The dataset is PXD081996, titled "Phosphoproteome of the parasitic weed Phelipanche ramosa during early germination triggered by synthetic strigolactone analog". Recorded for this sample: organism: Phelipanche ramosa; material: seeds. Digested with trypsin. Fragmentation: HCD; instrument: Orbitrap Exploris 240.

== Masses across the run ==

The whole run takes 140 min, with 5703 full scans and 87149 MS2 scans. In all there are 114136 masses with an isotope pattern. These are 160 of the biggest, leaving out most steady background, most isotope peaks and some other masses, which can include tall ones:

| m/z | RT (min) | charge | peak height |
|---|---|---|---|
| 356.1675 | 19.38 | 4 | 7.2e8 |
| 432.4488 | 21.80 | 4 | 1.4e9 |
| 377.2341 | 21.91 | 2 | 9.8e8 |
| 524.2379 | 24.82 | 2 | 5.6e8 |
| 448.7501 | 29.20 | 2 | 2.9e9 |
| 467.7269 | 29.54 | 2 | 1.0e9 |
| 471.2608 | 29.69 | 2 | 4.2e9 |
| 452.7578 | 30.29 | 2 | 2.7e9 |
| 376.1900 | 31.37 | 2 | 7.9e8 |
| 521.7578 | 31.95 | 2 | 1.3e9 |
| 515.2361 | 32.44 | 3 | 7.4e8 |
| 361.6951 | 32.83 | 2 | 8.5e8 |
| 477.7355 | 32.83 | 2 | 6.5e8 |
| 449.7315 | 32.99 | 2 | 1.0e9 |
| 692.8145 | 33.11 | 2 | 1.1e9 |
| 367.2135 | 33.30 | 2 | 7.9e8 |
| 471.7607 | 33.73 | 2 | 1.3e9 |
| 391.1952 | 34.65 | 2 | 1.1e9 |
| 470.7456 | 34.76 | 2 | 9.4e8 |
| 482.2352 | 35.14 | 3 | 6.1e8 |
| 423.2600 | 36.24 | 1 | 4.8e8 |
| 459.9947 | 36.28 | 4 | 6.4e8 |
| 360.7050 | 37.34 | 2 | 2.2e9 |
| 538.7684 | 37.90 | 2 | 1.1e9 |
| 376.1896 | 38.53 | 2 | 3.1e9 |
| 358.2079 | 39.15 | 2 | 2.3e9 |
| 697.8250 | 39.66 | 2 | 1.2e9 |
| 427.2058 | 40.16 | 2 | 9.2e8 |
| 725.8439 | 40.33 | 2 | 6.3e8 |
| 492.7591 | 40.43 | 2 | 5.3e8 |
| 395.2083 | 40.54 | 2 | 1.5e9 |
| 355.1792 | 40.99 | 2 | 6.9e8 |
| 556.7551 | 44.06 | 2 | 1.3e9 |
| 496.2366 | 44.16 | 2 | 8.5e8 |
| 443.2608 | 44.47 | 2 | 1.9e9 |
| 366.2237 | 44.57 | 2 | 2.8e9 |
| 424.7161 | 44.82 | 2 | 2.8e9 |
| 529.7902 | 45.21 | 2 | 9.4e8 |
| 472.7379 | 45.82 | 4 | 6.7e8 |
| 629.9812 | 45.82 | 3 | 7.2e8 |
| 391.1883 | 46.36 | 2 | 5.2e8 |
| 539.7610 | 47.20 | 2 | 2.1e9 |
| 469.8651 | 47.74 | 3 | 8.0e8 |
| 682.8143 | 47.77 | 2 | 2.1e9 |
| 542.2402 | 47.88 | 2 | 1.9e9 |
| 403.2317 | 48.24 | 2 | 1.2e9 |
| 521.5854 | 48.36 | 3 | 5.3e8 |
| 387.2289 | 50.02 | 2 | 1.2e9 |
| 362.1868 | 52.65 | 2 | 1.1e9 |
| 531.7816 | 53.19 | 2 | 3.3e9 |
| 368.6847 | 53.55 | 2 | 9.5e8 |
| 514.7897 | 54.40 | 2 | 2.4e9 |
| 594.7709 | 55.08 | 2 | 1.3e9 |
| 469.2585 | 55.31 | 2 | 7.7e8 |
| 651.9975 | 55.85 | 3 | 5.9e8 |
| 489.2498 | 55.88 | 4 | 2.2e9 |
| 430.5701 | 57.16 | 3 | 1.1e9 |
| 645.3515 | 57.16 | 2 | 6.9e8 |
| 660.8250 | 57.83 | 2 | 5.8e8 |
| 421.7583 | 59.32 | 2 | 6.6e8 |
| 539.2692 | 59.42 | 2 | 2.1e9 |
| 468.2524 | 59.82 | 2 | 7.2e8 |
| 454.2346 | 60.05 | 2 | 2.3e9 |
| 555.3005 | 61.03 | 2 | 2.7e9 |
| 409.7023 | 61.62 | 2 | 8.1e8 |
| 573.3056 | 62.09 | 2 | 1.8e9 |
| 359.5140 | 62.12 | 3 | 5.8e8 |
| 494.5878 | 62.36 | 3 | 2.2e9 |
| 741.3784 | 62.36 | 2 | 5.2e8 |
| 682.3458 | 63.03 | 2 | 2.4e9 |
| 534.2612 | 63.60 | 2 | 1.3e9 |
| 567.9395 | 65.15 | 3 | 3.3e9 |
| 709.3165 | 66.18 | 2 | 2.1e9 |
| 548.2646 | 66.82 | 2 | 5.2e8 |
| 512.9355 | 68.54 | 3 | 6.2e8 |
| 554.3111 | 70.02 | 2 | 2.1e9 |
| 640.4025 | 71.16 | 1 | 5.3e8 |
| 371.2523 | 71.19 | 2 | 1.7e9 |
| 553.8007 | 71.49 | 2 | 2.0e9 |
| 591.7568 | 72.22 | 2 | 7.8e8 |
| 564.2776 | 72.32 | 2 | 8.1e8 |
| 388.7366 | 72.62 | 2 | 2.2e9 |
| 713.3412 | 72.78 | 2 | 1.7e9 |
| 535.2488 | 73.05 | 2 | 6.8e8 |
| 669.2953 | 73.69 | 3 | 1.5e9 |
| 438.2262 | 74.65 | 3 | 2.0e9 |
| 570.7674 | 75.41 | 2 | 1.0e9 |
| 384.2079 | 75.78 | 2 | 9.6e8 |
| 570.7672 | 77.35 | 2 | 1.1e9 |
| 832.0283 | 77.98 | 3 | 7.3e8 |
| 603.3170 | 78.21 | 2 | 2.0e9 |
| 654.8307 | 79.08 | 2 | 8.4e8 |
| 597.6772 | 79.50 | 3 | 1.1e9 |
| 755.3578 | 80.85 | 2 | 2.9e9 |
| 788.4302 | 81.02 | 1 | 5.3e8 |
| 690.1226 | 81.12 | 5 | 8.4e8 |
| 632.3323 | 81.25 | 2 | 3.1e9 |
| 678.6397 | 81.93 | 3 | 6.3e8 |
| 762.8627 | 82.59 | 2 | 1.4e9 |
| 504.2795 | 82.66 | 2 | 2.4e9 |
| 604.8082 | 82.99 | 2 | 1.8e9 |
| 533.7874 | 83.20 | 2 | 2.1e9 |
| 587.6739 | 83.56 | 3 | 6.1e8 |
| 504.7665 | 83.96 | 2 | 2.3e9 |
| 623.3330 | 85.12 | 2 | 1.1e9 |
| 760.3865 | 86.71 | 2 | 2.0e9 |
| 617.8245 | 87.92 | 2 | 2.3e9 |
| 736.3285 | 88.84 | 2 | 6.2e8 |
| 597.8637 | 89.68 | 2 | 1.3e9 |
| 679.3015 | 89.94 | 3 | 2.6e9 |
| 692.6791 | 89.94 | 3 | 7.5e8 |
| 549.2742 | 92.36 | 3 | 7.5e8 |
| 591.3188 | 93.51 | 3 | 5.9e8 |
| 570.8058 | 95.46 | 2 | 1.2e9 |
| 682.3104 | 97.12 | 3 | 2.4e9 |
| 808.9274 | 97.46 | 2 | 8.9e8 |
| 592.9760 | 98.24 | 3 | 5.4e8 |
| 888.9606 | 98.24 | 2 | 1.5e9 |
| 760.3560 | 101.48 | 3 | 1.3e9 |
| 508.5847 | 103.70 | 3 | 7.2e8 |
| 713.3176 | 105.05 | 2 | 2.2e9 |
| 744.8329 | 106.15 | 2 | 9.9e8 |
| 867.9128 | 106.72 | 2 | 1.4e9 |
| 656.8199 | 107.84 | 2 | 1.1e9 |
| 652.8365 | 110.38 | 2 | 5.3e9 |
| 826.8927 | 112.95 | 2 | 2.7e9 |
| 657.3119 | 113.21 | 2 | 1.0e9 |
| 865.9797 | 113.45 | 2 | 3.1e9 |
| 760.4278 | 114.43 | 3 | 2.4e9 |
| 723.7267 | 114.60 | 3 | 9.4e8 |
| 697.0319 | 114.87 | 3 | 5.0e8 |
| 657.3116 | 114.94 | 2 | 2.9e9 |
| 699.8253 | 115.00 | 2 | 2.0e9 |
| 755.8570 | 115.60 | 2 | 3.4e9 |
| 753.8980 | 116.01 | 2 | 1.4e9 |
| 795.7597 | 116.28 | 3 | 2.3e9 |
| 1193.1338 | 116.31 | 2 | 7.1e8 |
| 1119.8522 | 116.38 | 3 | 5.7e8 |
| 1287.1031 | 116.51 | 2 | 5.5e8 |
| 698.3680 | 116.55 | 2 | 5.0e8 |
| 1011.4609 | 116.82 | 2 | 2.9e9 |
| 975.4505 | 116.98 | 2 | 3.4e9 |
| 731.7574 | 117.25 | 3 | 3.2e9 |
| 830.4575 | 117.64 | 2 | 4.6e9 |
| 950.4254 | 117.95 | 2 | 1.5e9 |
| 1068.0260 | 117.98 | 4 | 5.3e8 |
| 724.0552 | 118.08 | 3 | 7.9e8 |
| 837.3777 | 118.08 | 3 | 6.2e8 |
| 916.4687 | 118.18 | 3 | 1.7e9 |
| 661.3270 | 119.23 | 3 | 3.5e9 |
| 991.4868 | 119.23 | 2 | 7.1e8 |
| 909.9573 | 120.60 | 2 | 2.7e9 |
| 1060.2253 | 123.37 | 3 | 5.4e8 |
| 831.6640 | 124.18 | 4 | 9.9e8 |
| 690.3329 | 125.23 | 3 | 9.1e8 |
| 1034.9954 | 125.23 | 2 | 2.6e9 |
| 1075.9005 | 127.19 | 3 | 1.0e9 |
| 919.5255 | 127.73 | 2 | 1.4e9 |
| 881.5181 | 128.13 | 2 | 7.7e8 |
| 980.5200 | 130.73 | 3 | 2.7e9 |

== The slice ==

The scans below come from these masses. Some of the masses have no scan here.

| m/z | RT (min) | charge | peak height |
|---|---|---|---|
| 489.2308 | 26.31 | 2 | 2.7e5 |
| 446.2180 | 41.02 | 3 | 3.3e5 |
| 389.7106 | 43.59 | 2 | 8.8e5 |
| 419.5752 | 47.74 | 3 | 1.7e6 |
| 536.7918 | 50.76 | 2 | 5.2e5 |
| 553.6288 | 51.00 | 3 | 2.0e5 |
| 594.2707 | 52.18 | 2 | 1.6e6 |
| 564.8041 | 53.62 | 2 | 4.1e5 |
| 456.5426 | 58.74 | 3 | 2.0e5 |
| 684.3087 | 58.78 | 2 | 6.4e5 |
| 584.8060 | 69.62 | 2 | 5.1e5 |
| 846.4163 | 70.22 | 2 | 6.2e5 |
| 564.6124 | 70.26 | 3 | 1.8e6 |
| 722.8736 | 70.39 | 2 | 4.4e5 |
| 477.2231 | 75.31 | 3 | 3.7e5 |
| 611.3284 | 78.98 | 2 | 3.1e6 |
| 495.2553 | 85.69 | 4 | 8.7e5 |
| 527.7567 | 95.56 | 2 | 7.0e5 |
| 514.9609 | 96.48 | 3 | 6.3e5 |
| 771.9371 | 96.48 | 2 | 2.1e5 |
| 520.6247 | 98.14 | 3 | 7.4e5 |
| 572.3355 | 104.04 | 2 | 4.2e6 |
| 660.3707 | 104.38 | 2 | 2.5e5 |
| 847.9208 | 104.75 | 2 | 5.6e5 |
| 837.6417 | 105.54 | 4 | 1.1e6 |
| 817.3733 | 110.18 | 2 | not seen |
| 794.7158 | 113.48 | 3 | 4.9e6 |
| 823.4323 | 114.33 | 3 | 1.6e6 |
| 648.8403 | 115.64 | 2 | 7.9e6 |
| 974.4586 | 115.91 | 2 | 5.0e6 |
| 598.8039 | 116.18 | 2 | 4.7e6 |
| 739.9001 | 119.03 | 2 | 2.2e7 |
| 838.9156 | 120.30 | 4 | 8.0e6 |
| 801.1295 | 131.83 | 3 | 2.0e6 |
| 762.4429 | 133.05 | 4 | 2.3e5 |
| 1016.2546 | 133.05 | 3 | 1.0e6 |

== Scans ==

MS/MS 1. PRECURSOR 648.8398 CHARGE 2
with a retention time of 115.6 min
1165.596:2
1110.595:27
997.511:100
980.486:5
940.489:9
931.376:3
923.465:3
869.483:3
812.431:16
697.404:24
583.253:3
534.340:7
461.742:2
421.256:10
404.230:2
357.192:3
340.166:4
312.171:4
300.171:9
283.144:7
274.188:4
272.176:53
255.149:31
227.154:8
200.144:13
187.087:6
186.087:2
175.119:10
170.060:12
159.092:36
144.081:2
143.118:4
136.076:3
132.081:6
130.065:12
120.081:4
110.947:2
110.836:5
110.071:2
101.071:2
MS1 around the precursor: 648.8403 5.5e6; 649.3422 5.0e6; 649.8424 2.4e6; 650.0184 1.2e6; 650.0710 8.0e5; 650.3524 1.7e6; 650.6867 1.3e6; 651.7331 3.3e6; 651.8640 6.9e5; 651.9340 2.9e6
Fragment assignments:
y(1)	175.119
y(2)	274.188
y(3)	421.256
y(4)	534.340
y(5)	697.404
y(6)	812.431
y(7)	940.489
y(8)	997.511
y(9)	1110.595
b(2)	300.171
b(3)	357.192
y(3)-NH3	404.230
y(7)-NH3	923.465
y(7)-H2O^2	461.742
y(8)-NH3	980.486
b(5)-NH3	583.253
a(2)	272.176
GQ internal	186.087
imm(Q)	101.071
imm(F)	120.081
imm(Y)	136.076
imm(W)	159.092
Suggested sequence: WLGQDYIFVR [0.50]; WLGQDYLFVR [0.50]
These differ only by I and L, which have the same mass.

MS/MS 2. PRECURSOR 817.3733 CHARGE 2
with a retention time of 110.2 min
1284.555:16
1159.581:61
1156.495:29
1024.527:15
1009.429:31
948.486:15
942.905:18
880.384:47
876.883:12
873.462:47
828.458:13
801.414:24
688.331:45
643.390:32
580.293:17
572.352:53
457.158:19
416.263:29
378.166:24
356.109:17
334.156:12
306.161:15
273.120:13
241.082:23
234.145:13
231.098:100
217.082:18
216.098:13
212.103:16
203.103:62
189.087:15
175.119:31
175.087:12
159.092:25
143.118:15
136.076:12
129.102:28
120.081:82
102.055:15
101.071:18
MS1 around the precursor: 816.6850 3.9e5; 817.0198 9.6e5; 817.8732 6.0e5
Fragment assignments:
y(2)	234.145
y(6)	688.331
y(7)	801.414
y(8)	948.486
y(10)	1159.581
y(10)^2	580.293
y(1)-H2O	129.102
b(2)-H2O	241.082
b(3)-H2O	356.109
b(4)-H2O	457.158
a(1)	102.055
a(2)	231.098
DT-CO internal	189.087
PN internal	212.103
DT internal	217.082
imm(F)	120.081
imm(Y)	136.076
Suggested sequence: EEDTPNFIGSFYSK [0.90]

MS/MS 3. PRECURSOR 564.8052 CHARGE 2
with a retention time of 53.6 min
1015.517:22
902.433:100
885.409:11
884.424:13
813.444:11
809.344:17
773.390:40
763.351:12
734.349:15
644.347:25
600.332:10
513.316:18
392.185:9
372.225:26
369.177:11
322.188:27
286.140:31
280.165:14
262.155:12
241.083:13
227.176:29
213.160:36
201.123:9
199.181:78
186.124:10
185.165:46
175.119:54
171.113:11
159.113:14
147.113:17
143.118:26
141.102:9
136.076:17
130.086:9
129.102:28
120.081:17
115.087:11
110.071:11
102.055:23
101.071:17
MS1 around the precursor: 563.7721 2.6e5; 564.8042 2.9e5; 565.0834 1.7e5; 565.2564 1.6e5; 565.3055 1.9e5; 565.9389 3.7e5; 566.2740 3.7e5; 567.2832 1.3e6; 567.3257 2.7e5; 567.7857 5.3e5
Fragment assignments:
y(1)	175.119
y(5)	644.347
y(6)	773.390
y(7)	902.433
y(8)	1015.517
b(2)	227.176
y(7)-H2O	884.424
y(7)-NH3	885.409
a(2)	199.181
imm(Q)	101.071
imm(E)	102.055
Suggested sequence: ILEENQNLR [0.50]; LLEENQNLR [0.50]
These differ only by I and L, which have the same mass.

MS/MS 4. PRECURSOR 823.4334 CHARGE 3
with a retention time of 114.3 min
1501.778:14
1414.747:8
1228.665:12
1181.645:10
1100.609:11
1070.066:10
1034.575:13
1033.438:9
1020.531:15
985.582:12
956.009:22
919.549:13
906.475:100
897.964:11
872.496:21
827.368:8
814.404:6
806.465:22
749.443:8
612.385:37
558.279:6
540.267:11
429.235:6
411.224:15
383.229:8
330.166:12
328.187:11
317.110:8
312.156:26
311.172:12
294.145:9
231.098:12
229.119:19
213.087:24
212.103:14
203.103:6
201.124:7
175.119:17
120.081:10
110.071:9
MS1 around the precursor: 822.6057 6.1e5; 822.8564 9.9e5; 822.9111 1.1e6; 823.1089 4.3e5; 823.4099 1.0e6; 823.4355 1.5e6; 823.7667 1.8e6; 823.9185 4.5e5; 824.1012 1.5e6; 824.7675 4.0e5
Fragment assignments:
y(1)	175.119
y(8)	872.496
y(9)	985.582
y(10)	1100.609
y(11)	1228.665
y(12)	1414.747
y(13)	1501.778
y(16)^2	906.475
y(17)^2	956.009
y(18)^2	1020.531
y(19)^2	1070.066
b(2)	231.098
b(3)	330.166
b(4)	429.235
b(5)	558.279
y(16)-NH3^2	897.964
b(2)-H2O	213.087
b(3)-H2O	312.156
b(4)-H2O	411.224
b(5)-H2O	540.267
a(2)	203.103
TV internal	201.124
PN internal	212.103
VE internal	229.119
VPN internal	311.172
VVE internal	328.187
Suggested sequence: ETVVEVPNVSWQDIGGLENVKR [0.99]

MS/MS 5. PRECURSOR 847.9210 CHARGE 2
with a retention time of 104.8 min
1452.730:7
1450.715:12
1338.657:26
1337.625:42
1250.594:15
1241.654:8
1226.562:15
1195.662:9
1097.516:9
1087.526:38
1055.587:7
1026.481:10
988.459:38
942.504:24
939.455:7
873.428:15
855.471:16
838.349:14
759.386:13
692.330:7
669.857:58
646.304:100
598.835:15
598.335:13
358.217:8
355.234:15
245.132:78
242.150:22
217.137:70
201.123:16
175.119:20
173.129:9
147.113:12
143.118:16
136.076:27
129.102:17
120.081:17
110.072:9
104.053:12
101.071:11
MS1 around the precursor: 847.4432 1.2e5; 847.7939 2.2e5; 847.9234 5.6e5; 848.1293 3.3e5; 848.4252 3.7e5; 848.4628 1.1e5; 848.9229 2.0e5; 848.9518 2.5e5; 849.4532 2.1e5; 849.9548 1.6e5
Fragment assignments: none made
Suggested sequence: no confident match

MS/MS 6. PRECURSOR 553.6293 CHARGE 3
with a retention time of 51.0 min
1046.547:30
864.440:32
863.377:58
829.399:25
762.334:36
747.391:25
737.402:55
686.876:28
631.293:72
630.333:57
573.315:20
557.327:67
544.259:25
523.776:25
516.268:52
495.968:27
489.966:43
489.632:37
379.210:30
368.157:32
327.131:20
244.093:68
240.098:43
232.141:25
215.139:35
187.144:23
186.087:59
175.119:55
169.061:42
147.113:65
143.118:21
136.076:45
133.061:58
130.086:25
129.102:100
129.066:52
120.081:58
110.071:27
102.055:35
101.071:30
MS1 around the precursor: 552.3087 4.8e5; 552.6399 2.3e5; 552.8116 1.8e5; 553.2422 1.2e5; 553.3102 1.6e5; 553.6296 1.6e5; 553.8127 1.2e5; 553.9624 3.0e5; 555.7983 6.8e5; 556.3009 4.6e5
Fragment assignments: none made
Suggested sequence: not identified

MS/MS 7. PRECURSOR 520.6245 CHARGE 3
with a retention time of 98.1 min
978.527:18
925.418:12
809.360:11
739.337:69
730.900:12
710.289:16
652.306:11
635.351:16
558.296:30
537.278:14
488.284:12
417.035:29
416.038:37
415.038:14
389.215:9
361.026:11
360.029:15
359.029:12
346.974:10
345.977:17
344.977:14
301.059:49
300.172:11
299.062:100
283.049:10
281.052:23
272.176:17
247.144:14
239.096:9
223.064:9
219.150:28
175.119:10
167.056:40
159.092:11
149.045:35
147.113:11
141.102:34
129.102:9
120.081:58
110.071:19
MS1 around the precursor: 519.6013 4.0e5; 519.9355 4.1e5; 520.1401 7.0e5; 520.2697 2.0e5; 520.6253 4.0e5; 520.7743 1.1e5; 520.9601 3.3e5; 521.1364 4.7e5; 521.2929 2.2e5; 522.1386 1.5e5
Fragment assignments:
y(1)	147.113
y(10)	978.527
y(11)^2	558.296
y(14)^2	730.900
b(2)	247.144
y(1)-H2O	129.102
a(2)	219.150
imm(H)	110.071
imm(F)	120.081
Suggested sequence: VFVVHGGLFSVDGVK [0.90]

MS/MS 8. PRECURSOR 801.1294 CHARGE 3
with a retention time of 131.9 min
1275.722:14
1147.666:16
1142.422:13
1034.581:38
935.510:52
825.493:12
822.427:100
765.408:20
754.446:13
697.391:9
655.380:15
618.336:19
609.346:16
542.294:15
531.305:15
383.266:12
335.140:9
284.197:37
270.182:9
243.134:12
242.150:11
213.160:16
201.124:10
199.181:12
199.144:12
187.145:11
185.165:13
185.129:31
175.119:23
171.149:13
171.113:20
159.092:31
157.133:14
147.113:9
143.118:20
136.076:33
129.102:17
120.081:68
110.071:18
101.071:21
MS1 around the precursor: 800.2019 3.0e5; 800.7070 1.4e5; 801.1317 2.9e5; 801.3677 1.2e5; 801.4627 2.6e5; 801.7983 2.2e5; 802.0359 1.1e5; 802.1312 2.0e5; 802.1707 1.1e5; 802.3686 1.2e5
Fragment assignments:
y(1)	175.119
y(4)	531.305
y(5)	618.336
y(6)	765.408
y(7)	822.427
y(8)	935.510
y(9)	1034.581
y(10)	1147.666
y(11)	1275.722
b(6)	542.294
b(7)	655.380
b(8)	754.446
VA-CO internal	143.118
AL-CO internal	157.133
VA internal	171.113
AL internal	185.129
IV-CO internal	185.165
IV internal	213.160
LQ internal	242.150
VLG internal	270.182
IVA internal	284.197
IVLG internal	383.266
imm(Q)	101.071
imm(F)	120.081
imm(W)	159.092
Suggested sequence: ATQGALIVASTLQIVLGFSGLWR [0.50]; ATQGALIVASTIQIVLGFSGLWR [0.50]
These differ only by I and L, which have the same mass.

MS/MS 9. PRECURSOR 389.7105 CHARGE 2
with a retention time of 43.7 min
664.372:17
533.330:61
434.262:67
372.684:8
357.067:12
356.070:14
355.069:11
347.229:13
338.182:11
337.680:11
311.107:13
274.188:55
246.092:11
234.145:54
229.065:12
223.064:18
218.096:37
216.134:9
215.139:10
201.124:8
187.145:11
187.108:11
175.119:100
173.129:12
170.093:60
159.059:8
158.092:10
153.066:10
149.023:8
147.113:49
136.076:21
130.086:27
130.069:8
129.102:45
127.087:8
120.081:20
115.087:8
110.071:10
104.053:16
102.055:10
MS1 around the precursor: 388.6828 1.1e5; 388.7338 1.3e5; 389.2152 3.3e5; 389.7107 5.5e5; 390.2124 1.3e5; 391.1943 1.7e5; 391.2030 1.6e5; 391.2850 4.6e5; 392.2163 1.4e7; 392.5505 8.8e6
Fragment assignments:
y(1)	147.113
y(2)	234.145
y(3)	347.229
y(4)	434.262
y(5)	533.330
y(6)	664.372
b(2)	246.092
y(1)-H2O	129.102
y(1)-NH3	130.086
y(2)-H2O	216.134
b(2)-NH3	229.065
a(2)	218.096
SI-CO internal	173.129
VS internal	187.108
SI internal	201.124
imm(M)	104.053
Suggested sequence: NMVSISK [0.99]

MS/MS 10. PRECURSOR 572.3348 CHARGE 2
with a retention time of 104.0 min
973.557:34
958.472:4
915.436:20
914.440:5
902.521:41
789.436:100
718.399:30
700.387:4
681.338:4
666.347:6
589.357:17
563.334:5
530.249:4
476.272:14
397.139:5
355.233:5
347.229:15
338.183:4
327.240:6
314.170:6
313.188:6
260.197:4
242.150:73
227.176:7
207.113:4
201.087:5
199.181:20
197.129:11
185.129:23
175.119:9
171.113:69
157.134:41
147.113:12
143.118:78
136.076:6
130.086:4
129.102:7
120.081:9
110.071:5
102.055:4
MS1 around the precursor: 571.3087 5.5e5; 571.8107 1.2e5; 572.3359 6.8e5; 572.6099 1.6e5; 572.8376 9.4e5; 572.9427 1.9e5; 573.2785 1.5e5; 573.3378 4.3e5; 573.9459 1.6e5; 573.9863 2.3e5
Fragment assignments:
y(1)	147.113
y(2)	260.197
y(3)	347.229
y(4)	476.272
y(5)	589.357
y(6)	718.399
y(7)	789.436
y(8)	902.521
y(9)	973.557
b(2)	171.113
b(3)	242.150
b(4)	355.233
y(1)-H2O	129.102
y(1)-NH3	130.086
y(6)-H2O	700.387
a(2)	143.118
a(4)	327.240
prec-H2O^2	563.334
LA-CO internal	157.134
LA internal	185.129
AE internal	201.087
LAE internal	314.170
imm(E)	102.055
Suggested sequence: GLALAEIESLK [0.99]

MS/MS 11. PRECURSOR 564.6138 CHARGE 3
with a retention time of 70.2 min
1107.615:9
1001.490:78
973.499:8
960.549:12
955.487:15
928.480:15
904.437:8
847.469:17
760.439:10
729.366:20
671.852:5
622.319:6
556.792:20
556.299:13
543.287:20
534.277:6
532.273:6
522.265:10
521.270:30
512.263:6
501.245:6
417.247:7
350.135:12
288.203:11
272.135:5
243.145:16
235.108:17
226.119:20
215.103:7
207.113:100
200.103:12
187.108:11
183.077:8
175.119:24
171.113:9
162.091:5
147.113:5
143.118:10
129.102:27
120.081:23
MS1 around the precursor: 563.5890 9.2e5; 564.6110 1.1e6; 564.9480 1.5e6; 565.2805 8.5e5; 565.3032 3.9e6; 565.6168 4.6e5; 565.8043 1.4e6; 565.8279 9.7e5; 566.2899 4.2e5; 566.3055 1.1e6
Fragment assignments:
y(1)	175.119
y(2)	288.203
y(3)	417.247
y(4)	532.273
y(8)	904.437
y(9)	1001.490
y(9)^2	501.245
y(11)^2	622.319
y(12)^2	671.852
y(13)^2	729.366
b(2)	235.108
b(3)	350.135
a(2)	207.113
DV-CO internal	187.108
DV internal	215.103
NK internal	243.145
imm(F)	120.081
Suggested sequence: SFDVNKPGSEVDEIR [0.99]

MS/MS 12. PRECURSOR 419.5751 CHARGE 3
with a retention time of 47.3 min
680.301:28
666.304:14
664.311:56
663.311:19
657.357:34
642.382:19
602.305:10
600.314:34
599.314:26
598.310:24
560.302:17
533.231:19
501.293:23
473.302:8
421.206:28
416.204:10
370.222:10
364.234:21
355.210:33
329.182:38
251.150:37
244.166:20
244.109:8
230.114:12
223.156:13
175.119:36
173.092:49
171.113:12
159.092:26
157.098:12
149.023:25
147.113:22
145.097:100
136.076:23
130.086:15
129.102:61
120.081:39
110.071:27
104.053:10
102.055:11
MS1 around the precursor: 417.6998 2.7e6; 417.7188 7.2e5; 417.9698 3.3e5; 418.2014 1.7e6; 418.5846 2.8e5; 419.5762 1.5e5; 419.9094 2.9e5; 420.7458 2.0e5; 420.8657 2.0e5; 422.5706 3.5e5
Fragment assignments:
y(1)	147.113
y(2)	244.166
y(6)	560.302
y(7)	657.357
y(7)^2	329.182
b(2)	251.150
b(3)	364.234
b(4)	501.293
y(1)-H2O	129.102
y(1)-NH3	130.086
a(2)	223.156
a(4)	473.302
imm(H)	110.071
Suggested sequence: LHLHVPAGSTPK [0.95]

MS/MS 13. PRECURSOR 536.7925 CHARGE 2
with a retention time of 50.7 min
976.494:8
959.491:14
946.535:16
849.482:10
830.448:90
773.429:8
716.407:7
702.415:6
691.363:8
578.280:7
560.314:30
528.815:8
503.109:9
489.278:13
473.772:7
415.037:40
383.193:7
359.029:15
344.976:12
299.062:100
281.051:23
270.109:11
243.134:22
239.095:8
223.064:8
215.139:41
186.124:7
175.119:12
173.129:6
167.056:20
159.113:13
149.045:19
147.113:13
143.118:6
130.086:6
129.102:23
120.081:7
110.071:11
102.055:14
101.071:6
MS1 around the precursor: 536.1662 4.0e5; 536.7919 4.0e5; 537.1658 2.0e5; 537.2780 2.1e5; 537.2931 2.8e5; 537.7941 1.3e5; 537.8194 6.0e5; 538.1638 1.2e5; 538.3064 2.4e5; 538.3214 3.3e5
Fragment assignments:
y(1)	175.119
y(5)	489.278
y(6)	560.314
y(8)	716.407
y(9)	773.429
y(10)	830.448
y(11)	959.491
b(2)	243.134
a(2)	215.139
imm(E)	102.055
Suggested sequence: LEGGGVASGGLR [0.99]

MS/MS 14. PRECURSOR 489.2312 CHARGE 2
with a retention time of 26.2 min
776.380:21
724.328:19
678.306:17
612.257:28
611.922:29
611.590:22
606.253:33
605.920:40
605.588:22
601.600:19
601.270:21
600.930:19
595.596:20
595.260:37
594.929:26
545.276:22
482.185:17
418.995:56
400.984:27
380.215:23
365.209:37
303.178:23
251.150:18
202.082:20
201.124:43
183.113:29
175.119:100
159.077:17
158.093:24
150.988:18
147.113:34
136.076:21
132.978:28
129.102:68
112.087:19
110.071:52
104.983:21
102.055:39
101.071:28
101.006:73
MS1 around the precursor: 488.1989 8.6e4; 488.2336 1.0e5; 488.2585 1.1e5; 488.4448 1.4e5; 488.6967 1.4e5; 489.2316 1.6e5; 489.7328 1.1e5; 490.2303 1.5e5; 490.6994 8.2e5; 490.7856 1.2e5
Fragment assignments:
y(1)	147.113
y(7)	776.380
b(2)	202.082
y(1)-H2O	129.102
imm(E)	102.055
Suggested sequence: SNNELDASK [0.80]; something else [0.20]

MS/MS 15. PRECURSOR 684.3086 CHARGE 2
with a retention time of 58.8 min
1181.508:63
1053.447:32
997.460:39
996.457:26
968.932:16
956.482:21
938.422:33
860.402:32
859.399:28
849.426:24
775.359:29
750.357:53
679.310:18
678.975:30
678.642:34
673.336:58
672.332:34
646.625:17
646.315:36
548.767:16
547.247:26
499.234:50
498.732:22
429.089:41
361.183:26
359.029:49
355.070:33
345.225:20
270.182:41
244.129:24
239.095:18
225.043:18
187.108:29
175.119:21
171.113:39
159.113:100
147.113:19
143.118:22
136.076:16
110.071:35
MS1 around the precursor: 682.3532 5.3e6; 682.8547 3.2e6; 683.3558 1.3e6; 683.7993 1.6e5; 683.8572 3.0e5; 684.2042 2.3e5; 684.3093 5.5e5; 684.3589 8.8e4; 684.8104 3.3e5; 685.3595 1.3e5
Fragment assignments:
y(1)	175.119
y(3)	361.183
y(5)	547.247
y(6)	646.315
y(7)	775.359
y(8)	938.422
y(9)	1053.447
y(11)	1181.508
b(2)	187.108
b(3)	244.129
a(2)	159.113
imm(Y)	136.076
Suggested sequence: SVGADYEVADGER [0.99]

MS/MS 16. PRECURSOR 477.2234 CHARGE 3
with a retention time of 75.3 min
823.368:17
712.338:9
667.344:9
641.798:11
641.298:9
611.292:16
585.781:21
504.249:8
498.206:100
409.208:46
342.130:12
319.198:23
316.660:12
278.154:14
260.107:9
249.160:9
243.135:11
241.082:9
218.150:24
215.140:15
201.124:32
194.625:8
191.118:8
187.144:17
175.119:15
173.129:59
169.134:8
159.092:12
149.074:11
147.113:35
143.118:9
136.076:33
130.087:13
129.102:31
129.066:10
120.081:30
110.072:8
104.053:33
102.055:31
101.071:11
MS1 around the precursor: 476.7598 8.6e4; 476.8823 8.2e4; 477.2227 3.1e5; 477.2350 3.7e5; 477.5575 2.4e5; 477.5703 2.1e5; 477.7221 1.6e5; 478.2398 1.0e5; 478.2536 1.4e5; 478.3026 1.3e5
Fragment assignments:
y(1)	175.119
y(3)^2	194.625
y(5)^2	316.660
y(8)^2	504.249
y(9)^2	585.781
b(2)	260.107
y(4)-H2O^2	243.135
y(10)-NH3^2	641.298
imm(Q)	101.071
imm(E)	102.055
imm(M)	104.053
imm(F)	120.081
imm(Y)	136.076
y(10)-NH3^2 isotope	641.798
Suggested sequence: MQYLFDEDGRR [0.99]

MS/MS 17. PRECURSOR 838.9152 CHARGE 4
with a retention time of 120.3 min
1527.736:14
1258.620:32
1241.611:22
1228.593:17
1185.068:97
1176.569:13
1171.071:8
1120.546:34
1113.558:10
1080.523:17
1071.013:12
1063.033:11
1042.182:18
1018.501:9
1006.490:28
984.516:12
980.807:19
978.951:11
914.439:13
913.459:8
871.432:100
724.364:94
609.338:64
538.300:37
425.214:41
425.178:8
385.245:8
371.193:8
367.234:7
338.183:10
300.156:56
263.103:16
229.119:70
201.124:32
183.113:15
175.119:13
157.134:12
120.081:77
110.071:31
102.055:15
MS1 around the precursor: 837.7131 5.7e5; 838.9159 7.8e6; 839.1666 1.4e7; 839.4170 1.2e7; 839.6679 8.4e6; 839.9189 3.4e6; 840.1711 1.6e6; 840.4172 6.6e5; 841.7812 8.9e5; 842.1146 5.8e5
Fragment assignments:
y(1)	175.119
y(2)	338.183
y(3)	425.214
y(4)	538.300
y(5)	609.338
y(6)	724.364
y(7)	871.432
y(8)	984.516
y(9)	1113.558
y(10)	1228.593
y(26)^3	980.807
y(27)^3	1018.501
y(28)^3	1042.182
y(29)^3	1080.523
b(2)	229.119
b(3)	300.156
b(19)^2	1006.490
b(20)^2	1063.033
b(21)^2	1120.546
b(22)^2	1185.068
b(23)^2	1241.611
a(2)	201.124
FD internal	263.103
DALA internal	371.193
imm(E)	102.055
imm(H)	110.071
imm(F)	120.081
Suggested sequence: LDALAGSHPIEVDVNHVDEIDEIFDAISYR [0.99]

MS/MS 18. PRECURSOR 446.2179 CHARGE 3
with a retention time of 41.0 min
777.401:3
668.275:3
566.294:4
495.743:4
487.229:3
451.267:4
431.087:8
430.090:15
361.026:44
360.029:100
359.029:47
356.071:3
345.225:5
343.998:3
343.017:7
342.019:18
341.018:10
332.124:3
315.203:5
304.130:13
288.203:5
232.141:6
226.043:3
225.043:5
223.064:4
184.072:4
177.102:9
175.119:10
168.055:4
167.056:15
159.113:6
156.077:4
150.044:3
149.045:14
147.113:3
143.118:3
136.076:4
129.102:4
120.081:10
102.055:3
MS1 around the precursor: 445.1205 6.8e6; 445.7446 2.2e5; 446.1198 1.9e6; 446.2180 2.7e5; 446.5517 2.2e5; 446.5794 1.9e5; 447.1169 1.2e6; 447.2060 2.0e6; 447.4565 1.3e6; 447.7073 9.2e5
Fragment assignments: none made
Suggested sequence: not identified

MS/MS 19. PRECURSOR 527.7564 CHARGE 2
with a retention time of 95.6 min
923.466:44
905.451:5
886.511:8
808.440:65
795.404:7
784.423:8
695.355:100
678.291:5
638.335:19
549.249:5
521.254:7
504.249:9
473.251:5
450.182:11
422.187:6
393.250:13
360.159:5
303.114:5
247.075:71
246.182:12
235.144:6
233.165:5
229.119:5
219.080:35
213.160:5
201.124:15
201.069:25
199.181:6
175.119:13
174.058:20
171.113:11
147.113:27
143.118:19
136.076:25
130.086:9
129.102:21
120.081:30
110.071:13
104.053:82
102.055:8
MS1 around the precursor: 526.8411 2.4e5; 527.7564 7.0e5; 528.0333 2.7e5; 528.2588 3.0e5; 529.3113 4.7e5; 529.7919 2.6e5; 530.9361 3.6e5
Fragment assignments:
y(1)	147.113
y(2)	246.182
y(3)	393.250
y(6)	638.335
y(7)	695.355
y(8)	808.440
y(9)	923.466
b(2)	247.075
b(3)	360.159
y(1)-H2O	129.102
y(1)-NH3	130.086
y(9)-H2O	905.451
a(2)	219.080
LG-CO internal	143.118
LG internal	171.113
DL-CO internal	201.124
DL internal	229.119
GGGM internal	303.114
imm(M)	104.053
imm(F)	120.081
Suggested sequence: MDLGGGMFVK [0.99]

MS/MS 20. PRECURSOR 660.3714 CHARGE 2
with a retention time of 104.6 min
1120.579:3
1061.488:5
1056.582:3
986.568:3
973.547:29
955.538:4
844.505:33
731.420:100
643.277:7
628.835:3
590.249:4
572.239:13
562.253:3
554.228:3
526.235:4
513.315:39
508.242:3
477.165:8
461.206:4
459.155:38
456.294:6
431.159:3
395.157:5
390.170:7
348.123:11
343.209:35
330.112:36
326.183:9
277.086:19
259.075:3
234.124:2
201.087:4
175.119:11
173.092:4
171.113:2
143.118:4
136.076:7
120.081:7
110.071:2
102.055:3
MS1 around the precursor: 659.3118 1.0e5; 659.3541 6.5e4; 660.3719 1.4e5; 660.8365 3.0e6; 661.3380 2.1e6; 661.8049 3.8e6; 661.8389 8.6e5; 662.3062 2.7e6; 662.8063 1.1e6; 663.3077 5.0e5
Fragment assignments: none made
Suggested sequence: no peptide assigned

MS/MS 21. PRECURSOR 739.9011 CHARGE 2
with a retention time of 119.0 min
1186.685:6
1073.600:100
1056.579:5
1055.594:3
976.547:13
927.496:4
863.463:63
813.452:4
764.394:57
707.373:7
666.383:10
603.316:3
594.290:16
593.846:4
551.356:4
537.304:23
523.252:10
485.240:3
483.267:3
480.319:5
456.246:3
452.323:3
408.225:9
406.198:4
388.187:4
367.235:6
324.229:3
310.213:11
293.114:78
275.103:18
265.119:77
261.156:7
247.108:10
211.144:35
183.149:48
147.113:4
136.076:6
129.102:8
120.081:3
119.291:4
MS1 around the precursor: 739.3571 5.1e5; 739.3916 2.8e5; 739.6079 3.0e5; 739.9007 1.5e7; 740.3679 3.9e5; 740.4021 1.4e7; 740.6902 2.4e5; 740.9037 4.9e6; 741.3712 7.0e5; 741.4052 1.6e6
Fragment assignments:
y(1)	147.113
y(2)	261.156
y(3)	408.225
y(4)	523.252
y(5)	594.290
y(6)	707.373
y(7)	764.394
y(8)	863.463
y(9)	976.547
y(10)	1073.600
y(10)^2	537.304
y(11)	1186.685
y(11)^2	593.846
b(2)	293.114
b(3)	406.198
y(1)-H2O	129.102
y(10)-H2O	1055.594
y(10)-NH3	1056.579
b(2)-H2O	275.103
b(3)-H2O	388.187
b(4)-H2O	485.240
a(2)	265.119
LP-CO internal	183.149
LP internal	211.144
PIV internal	310.213
LPI internal	324.229
PIVG internal	367.235
PIVGL internal	480.319
PIVGLA internal	551.356
imm(F)	120.081
imm(Y)	136.076
Suggested sequence: EYLPIVGLADFNK [0.99]

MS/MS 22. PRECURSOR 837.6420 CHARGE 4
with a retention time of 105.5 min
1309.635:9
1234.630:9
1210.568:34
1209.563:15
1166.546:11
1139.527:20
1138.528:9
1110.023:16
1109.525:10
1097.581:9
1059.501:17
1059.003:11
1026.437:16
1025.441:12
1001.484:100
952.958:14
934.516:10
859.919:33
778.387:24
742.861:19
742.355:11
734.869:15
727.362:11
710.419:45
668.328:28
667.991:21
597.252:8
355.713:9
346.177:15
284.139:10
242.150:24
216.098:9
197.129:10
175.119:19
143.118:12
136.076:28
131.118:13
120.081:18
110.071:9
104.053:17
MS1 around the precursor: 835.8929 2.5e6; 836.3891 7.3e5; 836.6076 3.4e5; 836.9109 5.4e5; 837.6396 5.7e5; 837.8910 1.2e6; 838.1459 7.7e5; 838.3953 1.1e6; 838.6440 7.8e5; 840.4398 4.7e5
Fragment assignments:
y(1)	175.119
y(6)	710.419
y(6)^2	355.713
y(8)	934.516
y(9)	1097.581
y(10)	1234.630
y(12)^2	734.869
y(13)^2	778.387
y(14)^2	859.919
y(15)^2	952.958
y(16)^2	1001.484
y(16)^3	667.991
y(17)^2	1059.003
y(18)^2	1109.525
y(19)^2	1166.546
b(2)	242.150
b(6)	727.362
b(5)-NH3	597.252
NT internal	216.098
PW internal	284.139
imm(M)	104.053
imm(H)	110.071
imm(Y)	136.076
y(16)^3 isotope	668.328
y(17)^2 isotope	1059.501
y(18)^2 isotope	1110.023
Suggested sequence: LQEENLSAMNTDPWYSAYHYSHPPLVER [0.99]

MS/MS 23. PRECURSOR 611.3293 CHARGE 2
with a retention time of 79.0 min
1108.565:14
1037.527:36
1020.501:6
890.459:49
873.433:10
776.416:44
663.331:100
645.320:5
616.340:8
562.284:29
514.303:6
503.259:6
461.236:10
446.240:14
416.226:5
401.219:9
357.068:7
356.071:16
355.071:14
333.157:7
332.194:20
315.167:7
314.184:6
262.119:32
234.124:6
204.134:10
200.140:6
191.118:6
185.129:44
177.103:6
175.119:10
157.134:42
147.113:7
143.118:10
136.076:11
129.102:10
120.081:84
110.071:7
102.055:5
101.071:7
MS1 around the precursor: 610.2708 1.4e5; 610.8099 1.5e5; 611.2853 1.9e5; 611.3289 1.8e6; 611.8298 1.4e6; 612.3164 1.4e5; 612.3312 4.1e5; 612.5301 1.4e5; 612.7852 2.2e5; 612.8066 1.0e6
Fragment assignments: none made
Suggested sequence: no confident match

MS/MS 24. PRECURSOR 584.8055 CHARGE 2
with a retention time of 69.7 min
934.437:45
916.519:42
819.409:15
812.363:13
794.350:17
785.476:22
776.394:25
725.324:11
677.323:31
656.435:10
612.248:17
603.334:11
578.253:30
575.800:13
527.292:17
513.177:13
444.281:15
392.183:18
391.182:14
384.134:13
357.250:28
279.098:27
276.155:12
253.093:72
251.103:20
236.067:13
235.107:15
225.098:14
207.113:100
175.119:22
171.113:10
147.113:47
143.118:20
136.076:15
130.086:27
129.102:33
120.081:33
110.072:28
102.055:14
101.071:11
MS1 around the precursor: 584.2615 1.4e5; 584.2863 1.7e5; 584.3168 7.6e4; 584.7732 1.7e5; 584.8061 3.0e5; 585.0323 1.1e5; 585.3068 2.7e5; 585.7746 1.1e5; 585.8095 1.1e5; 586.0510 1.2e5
Fragment assignments:
y(1)	147.113
y(3)	357.250
y(4)	444.281
y(6)	656.435
y(7)	785.476
y(8)	916.519
y(9)^2	527.292
b(2)	253.093
b(3)	384.134
b(4)	513.177
b(5)	612.248
b(6)	725.324
b(7)	812.363
y(1)-H2O	129.102
y(1)-NH3	130.086
b(7)-H2O	794.350
a(2)	225.098
prec-H2O^2	575.800
imm(E)	102.055
imm(H)	110.072
Suggested sequence: DHMEVLSPIK [0.99]

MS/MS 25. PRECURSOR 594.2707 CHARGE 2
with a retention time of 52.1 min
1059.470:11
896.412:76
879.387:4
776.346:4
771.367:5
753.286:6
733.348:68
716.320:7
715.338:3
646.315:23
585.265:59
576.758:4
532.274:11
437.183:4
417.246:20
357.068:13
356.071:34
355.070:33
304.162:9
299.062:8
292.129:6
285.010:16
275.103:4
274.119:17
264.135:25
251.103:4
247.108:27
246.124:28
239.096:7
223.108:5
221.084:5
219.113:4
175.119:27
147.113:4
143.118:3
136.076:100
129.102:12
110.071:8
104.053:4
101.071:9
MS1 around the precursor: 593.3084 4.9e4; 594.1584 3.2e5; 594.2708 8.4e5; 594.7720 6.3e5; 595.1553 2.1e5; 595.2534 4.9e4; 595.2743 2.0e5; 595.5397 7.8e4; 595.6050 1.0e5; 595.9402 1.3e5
Fragment assignments: none made
Suggested sequence: unidentified

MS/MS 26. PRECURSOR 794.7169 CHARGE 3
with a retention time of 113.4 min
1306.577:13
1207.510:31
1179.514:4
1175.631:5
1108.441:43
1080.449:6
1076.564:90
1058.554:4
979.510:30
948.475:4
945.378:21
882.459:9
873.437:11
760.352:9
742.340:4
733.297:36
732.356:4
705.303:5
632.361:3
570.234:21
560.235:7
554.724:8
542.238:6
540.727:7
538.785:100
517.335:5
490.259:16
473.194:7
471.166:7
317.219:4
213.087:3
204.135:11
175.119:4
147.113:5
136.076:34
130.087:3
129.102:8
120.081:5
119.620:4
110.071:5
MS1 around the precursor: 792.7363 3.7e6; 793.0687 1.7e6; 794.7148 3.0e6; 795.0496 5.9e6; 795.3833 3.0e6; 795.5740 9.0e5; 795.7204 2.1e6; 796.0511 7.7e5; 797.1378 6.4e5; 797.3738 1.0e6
Fragment assignments:
y(1)	147.113
y(2)	204.135
y(3)	317.219
y(5)	517.335
y(6)	632.361
y(8)	882.459
y(9)	979.510
y(9)^2	490.259
y(10)	1076.564
y(10)^2	538.785
y(11)	1175.631
b(4)	471.166
b(5)	570.234
b(6)	733.297
b(8)	945.378
b(8)^2	473.194
b(9)	1108.441
b(9)^2	554.724
b(10)	1207.510
b(11)	1306.577
y(1)-H2O	129.102
y(1)-NH3	130.087
y(10)-H2O	1058.554
a(5)	542.238
a(6)	705.303
a(9)	1080.449
a(10)	1179.514
PD internal	213.087
PPSYD internal	560.235
imm(H)	110.071
imm(Y)	136.076
Suggested sequence: MDSHVYPDYVVPPSYDSLLGK [0.99]

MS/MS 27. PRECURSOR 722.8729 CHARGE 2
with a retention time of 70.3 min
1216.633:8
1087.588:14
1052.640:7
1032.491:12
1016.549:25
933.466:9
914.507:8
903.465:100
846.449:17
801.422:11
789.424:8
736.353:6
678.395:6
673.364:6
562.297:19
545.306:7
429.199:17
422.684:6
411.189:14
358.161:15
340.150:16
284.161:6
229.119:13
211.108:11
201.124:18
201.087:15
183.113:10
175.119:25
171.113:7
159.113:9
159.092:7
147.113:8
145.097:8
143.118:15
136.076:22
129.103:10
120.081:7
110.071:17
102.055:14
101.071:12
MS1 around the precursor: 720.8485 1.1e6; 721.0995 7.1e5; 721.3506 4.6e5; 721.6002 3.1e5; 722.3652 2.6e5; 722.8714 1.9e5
Fragment assignments:
y(1)	175.119
y(8)	789.424
y(9)	846.449
y(10)	903.465
y(11)	1016.549
y(12)	1087.588
y(13)	1216.633
b(2)	229.119
b(3)	358.161
b(4)	429.199
b(2)-H2O	211.108
b(3)-H2O	340.150
b(4)-H2O	411.189
a(1)	102.055
a(2)	201.124
IG-CO internal	143.118
IG internal	171.113
EA internal	201.087
Suggested sequence: EVEAIGGNVTAAASR [0.99]

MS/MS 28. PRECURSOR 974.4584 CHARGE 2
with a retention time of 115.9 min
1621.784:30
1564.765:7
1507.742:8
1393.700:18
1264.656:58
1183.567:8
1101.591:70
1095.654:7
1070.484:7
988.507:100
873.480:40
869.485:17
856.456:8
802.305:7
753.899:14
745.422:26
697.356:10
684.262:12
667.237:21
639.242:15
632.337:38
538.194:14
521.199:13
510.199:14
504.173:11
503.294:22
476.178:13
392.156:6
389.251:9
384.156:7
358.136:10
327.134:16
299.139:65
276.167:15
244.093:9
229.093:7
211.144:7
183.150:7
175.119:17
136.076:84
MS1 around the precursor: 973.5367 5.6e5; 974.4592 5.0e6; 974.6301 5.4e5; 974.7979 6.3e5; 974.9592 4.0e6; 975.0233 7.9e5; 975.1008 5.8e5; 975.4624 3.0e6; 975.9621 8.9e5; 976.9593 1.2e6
Fragment assignments:
y(1)	175.119
y(2)	276.167
y(3)	389.251
y(4)	503.294
y(5)	632.337
y(6)	745.422
y(7)	873.480
y(8)	988.507
y(9)	1101.591
y(10)	1264.656
y(11)	1393.700
y(11)^2	697.356
y(12)	1507.742
y(13)	1564.765
y(14)	1621.784
b(2)	327.134
b(3)	384.156
b(6)	684.262
y(7)-NH3	856.456
b(5)-NH3	538.194
b(6)-NH3	667.237
a(2)	299.139
GGN internal	229.093
NE internal	244.093
GGNE internal	358.136
YGGN internal	392.156
imm(Y)	136.076
Suggested sequence: YYGGNEYIDQIENLTR [0.99]

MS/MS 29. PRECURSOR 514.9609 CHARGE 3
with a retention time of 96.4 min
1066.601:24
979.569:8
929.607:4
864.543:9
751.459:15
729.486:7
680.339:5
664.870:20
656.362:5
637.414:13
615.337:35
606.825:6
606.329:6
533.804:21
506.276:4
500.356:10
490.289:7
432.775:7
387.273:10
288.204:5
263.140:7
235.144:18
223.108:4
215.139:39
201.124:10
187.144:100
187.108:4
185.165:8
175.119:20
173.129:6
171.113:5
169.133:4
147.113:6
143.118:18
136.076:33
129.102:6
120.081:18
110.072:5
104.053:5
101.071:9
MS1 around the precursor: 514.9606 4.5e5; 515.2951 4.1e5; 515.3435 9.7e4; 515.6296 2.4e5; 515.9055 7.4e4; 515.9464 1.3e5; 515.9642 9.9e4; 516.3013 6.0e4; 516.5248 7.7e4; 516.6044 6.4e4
Fragment assignments:
y(1)	175.119
y(2)	288.204
y(3)	387.273
y(4)	500.356
y(5)	637.414
y(6)	751.459
y(7)	864.543
y(7)^2	432.775
y(8)	979.569
y(8)^2	490.289
y(9)	1066.601
y(9)^2	533.804
y(10)^2	615.337
y(11)^2	664.870
b(2)	215.139
y(10)-H2O^2	606.329
y(10)-NH3^2	606.825
y(11)-NH3^2	656.362
a(2)	187.144
VY-CO internal	235.144
VY internal	263.140
imm(H)	110.072
imm(Y)	136.076
Suggested sequence: TLVYSDLNHIVLR [0.99]

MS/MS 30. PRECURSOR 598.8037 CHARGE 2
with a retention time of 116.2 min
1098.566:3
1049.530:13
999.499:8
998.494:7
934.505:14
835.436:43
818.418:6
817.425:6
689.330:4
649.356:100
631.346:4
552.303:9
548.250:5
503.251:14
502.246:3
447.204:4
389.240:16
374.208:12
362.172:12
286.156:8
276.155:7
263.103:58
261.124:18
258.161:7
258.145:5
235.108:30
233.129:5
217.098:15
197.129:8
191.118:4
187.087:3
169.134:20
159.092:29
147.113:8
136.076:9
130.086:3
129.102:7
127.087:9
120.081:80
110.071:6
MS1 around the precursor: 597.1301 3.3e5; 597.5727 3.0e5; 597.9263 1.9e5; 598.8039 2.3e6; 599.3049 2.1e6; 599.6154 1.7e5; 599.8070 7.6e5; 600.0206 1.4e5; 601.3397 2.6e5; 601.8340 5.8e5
Fragment assignments:
y(1)	147.113
y(2)	276.155
y(3)	389.240
y(4)	552.303
y(5)	649.356
y(6)	835.436
y(7)	934.505
y(8)	1049.530
b(2)	263.103
b(3)	362.172
b(4)	548.250
y(1)-H2O	129.102
y(1)-NH3	130.086
y(2)-H2O	258.145
y(5)-H2O	631.346
y(6)-H2O	817.425
a(2)	235.108
PY-CO internal	233.129
VW-CO internal	258.161
PY internal	261.124
VW internal	286.156
PYL internal	374.208
WPY internal	447.204
PYLE internal	503.251
imm(F)	120.081
imm(Y)	136.076
imm(W)	159.092
Suggested sequence: FDVWPYLEK [0.99]

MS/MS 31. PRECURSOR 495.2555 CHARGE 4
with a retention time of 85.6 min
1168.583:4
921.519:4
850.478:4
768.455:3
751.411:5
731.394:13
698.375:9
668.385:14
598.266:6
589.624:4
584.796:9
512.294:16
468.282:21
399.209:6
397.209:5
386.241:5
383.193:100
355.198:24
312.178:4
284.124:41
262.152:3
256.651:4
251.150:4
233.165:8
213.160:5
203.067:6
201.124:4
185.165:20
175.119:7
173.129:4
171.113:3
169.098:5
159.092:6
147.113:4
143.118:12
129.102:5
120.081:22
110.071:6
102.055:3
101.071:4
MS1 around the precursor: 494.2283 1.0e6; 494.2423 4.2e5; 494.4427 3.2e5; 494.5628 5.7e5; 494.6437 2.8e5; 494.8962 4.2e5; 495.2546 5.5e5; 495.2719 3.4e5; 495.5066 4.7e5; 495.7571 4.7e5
Fragment assignments:
y(1)	175.119
y(2)	262.152
y(3)	399.209
y(4)	512.294
y(4)^2	256.651
y(5)	698.375
y(10)	1168.583
y(10)^2	584.796
imm(Q)	101.071
imm(H)	110.071
imm(W)	159.092
Suggested sequence: ILSMDHIPSGTQWLHSR [0.90]

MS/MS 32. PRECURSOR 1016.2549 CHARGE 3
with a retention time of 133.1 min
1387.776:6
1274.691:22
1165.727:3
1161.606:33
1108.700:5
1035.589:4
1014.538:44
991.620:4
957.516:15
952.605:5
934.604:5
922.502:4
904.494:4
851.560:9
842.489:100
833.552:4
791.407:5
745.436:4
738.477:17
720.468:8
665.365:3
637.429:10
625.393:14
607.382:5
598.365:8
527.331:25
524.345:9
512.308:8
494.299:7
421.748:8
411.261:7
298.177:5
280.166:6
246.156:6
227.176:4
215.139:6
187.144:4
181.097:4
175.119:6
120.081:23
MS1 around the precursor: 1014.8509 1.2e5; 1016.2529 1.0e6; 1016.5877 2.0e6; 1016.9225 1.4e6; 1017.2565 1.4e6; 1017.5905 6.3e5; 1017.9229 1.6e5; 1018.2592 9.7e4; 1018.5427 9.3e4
Fragment assignments:
b(2)	215.139
b(5)	512.308
b(6)	625.393
b(7)	738.477
b(8)	851.560
b(9)	952.605
b(11)	1108.700
b(12)	1165.727
b(5)-H2O	494.299
b(6)-H2O	607.382
b(7)-H2O	720.468
b(8)-H2O	833.552
b(9)-H2O	934.604
b(10)-H2O	991.620
a(2)	187.144
PTV-H2O internal	280.166
PTV internal	298.177
PTVL internal	411.261
PTVLL internal	524.345
PTVLLL internal	637.429
imm(F)	120.081
Suggested sequence: ITPTVLLLTGVGFFSLILFGDPLAPTLTK as its M+2 isotope [0.90]

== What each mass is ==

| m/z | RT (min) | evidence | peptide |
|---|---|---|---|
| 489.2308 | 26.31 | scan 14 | SNNELDASK (uncertain) |
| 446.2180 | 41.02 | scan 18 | unassigned |
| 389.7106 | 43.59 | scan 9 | NMVSISK |
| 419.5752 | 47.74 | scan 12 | LHLHVPAGSTPK |
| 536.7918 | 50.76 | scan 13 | LEGGGVASGGLR |
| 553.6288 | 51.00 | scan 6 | unassigned |
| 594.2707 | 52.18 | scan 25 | unassigned |
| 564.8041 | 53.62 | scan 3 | ILEENQNLR (I or L uncertain) |
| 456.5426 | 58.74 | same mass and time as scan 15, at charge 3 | SVGADYEVADGER |
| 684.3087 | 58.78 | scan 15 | SVGADYEVADGER |
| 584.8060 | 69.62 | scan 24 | DHMEVLSPIK |
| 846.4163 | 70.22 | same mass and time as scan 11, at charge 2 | SFDVNKPGSEVDEIR |
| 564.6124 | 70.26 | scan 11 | SFDVNKPGSEVDEIR |
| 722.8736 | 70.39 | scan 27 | EVEAIGGNVTAAASR |
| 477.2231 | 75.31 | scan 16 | MQYLFDEDGRR |
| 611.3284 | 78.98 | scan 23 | unassigned |
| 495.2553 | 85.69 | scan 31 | ILSMDHIPSGTQWLHSR |
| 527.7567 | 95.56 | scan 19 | MDLGGGMFVK |
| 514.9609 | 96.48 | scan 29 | TLVYSDLNHIVLR |
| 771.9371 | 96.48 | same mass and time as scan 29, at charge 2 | TLVYSDLNHIVLR |
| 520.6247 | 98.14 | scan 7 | VFVVHGGLFSVDGVK |
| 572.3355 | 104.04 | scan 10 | GLALAEIESLK |
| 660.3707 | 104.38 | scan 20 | unassigned |
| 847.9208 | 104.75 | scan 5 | unassigned |
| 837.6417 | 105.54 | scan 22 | LQEENLSAMNTDPWYSAYHYSHPPLVER |
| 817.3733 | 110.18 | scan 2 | EEDTPNFIGSFYSK |
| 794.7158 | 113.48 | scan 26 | MDSHVYPDYVVPPSYDSLLGK |
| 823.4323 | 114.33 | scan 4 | ETVVEVPNVSWQDIGGLENVKR |
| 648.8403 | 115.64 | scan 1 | WLGQDYIFVR (I or L uncertain) |
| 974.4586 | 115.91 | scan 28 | YYGGNEYIDQIENLTR |
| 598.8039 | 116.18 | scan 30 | FDVWPYLEK |
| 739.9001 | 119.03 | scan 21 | EYLPIVGLADFNK |
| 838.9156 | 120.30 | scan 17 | LDALAGSHPIEVDVNHVDEIDEIFDAISYR |
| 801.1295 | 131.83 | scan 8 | ATQGALIVASTLQIVLGFSGLWR (I or L uncertain) |
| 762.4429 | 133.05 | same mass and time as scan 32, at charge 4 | ITPTVLLLTGVGFFSLILFGDPLAPTLTK as its M+2 isotope |
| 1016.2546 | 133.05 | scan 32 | ITPTVLLLTGVGFFSLILFGDPLAPTLTK as its M+2 isotope |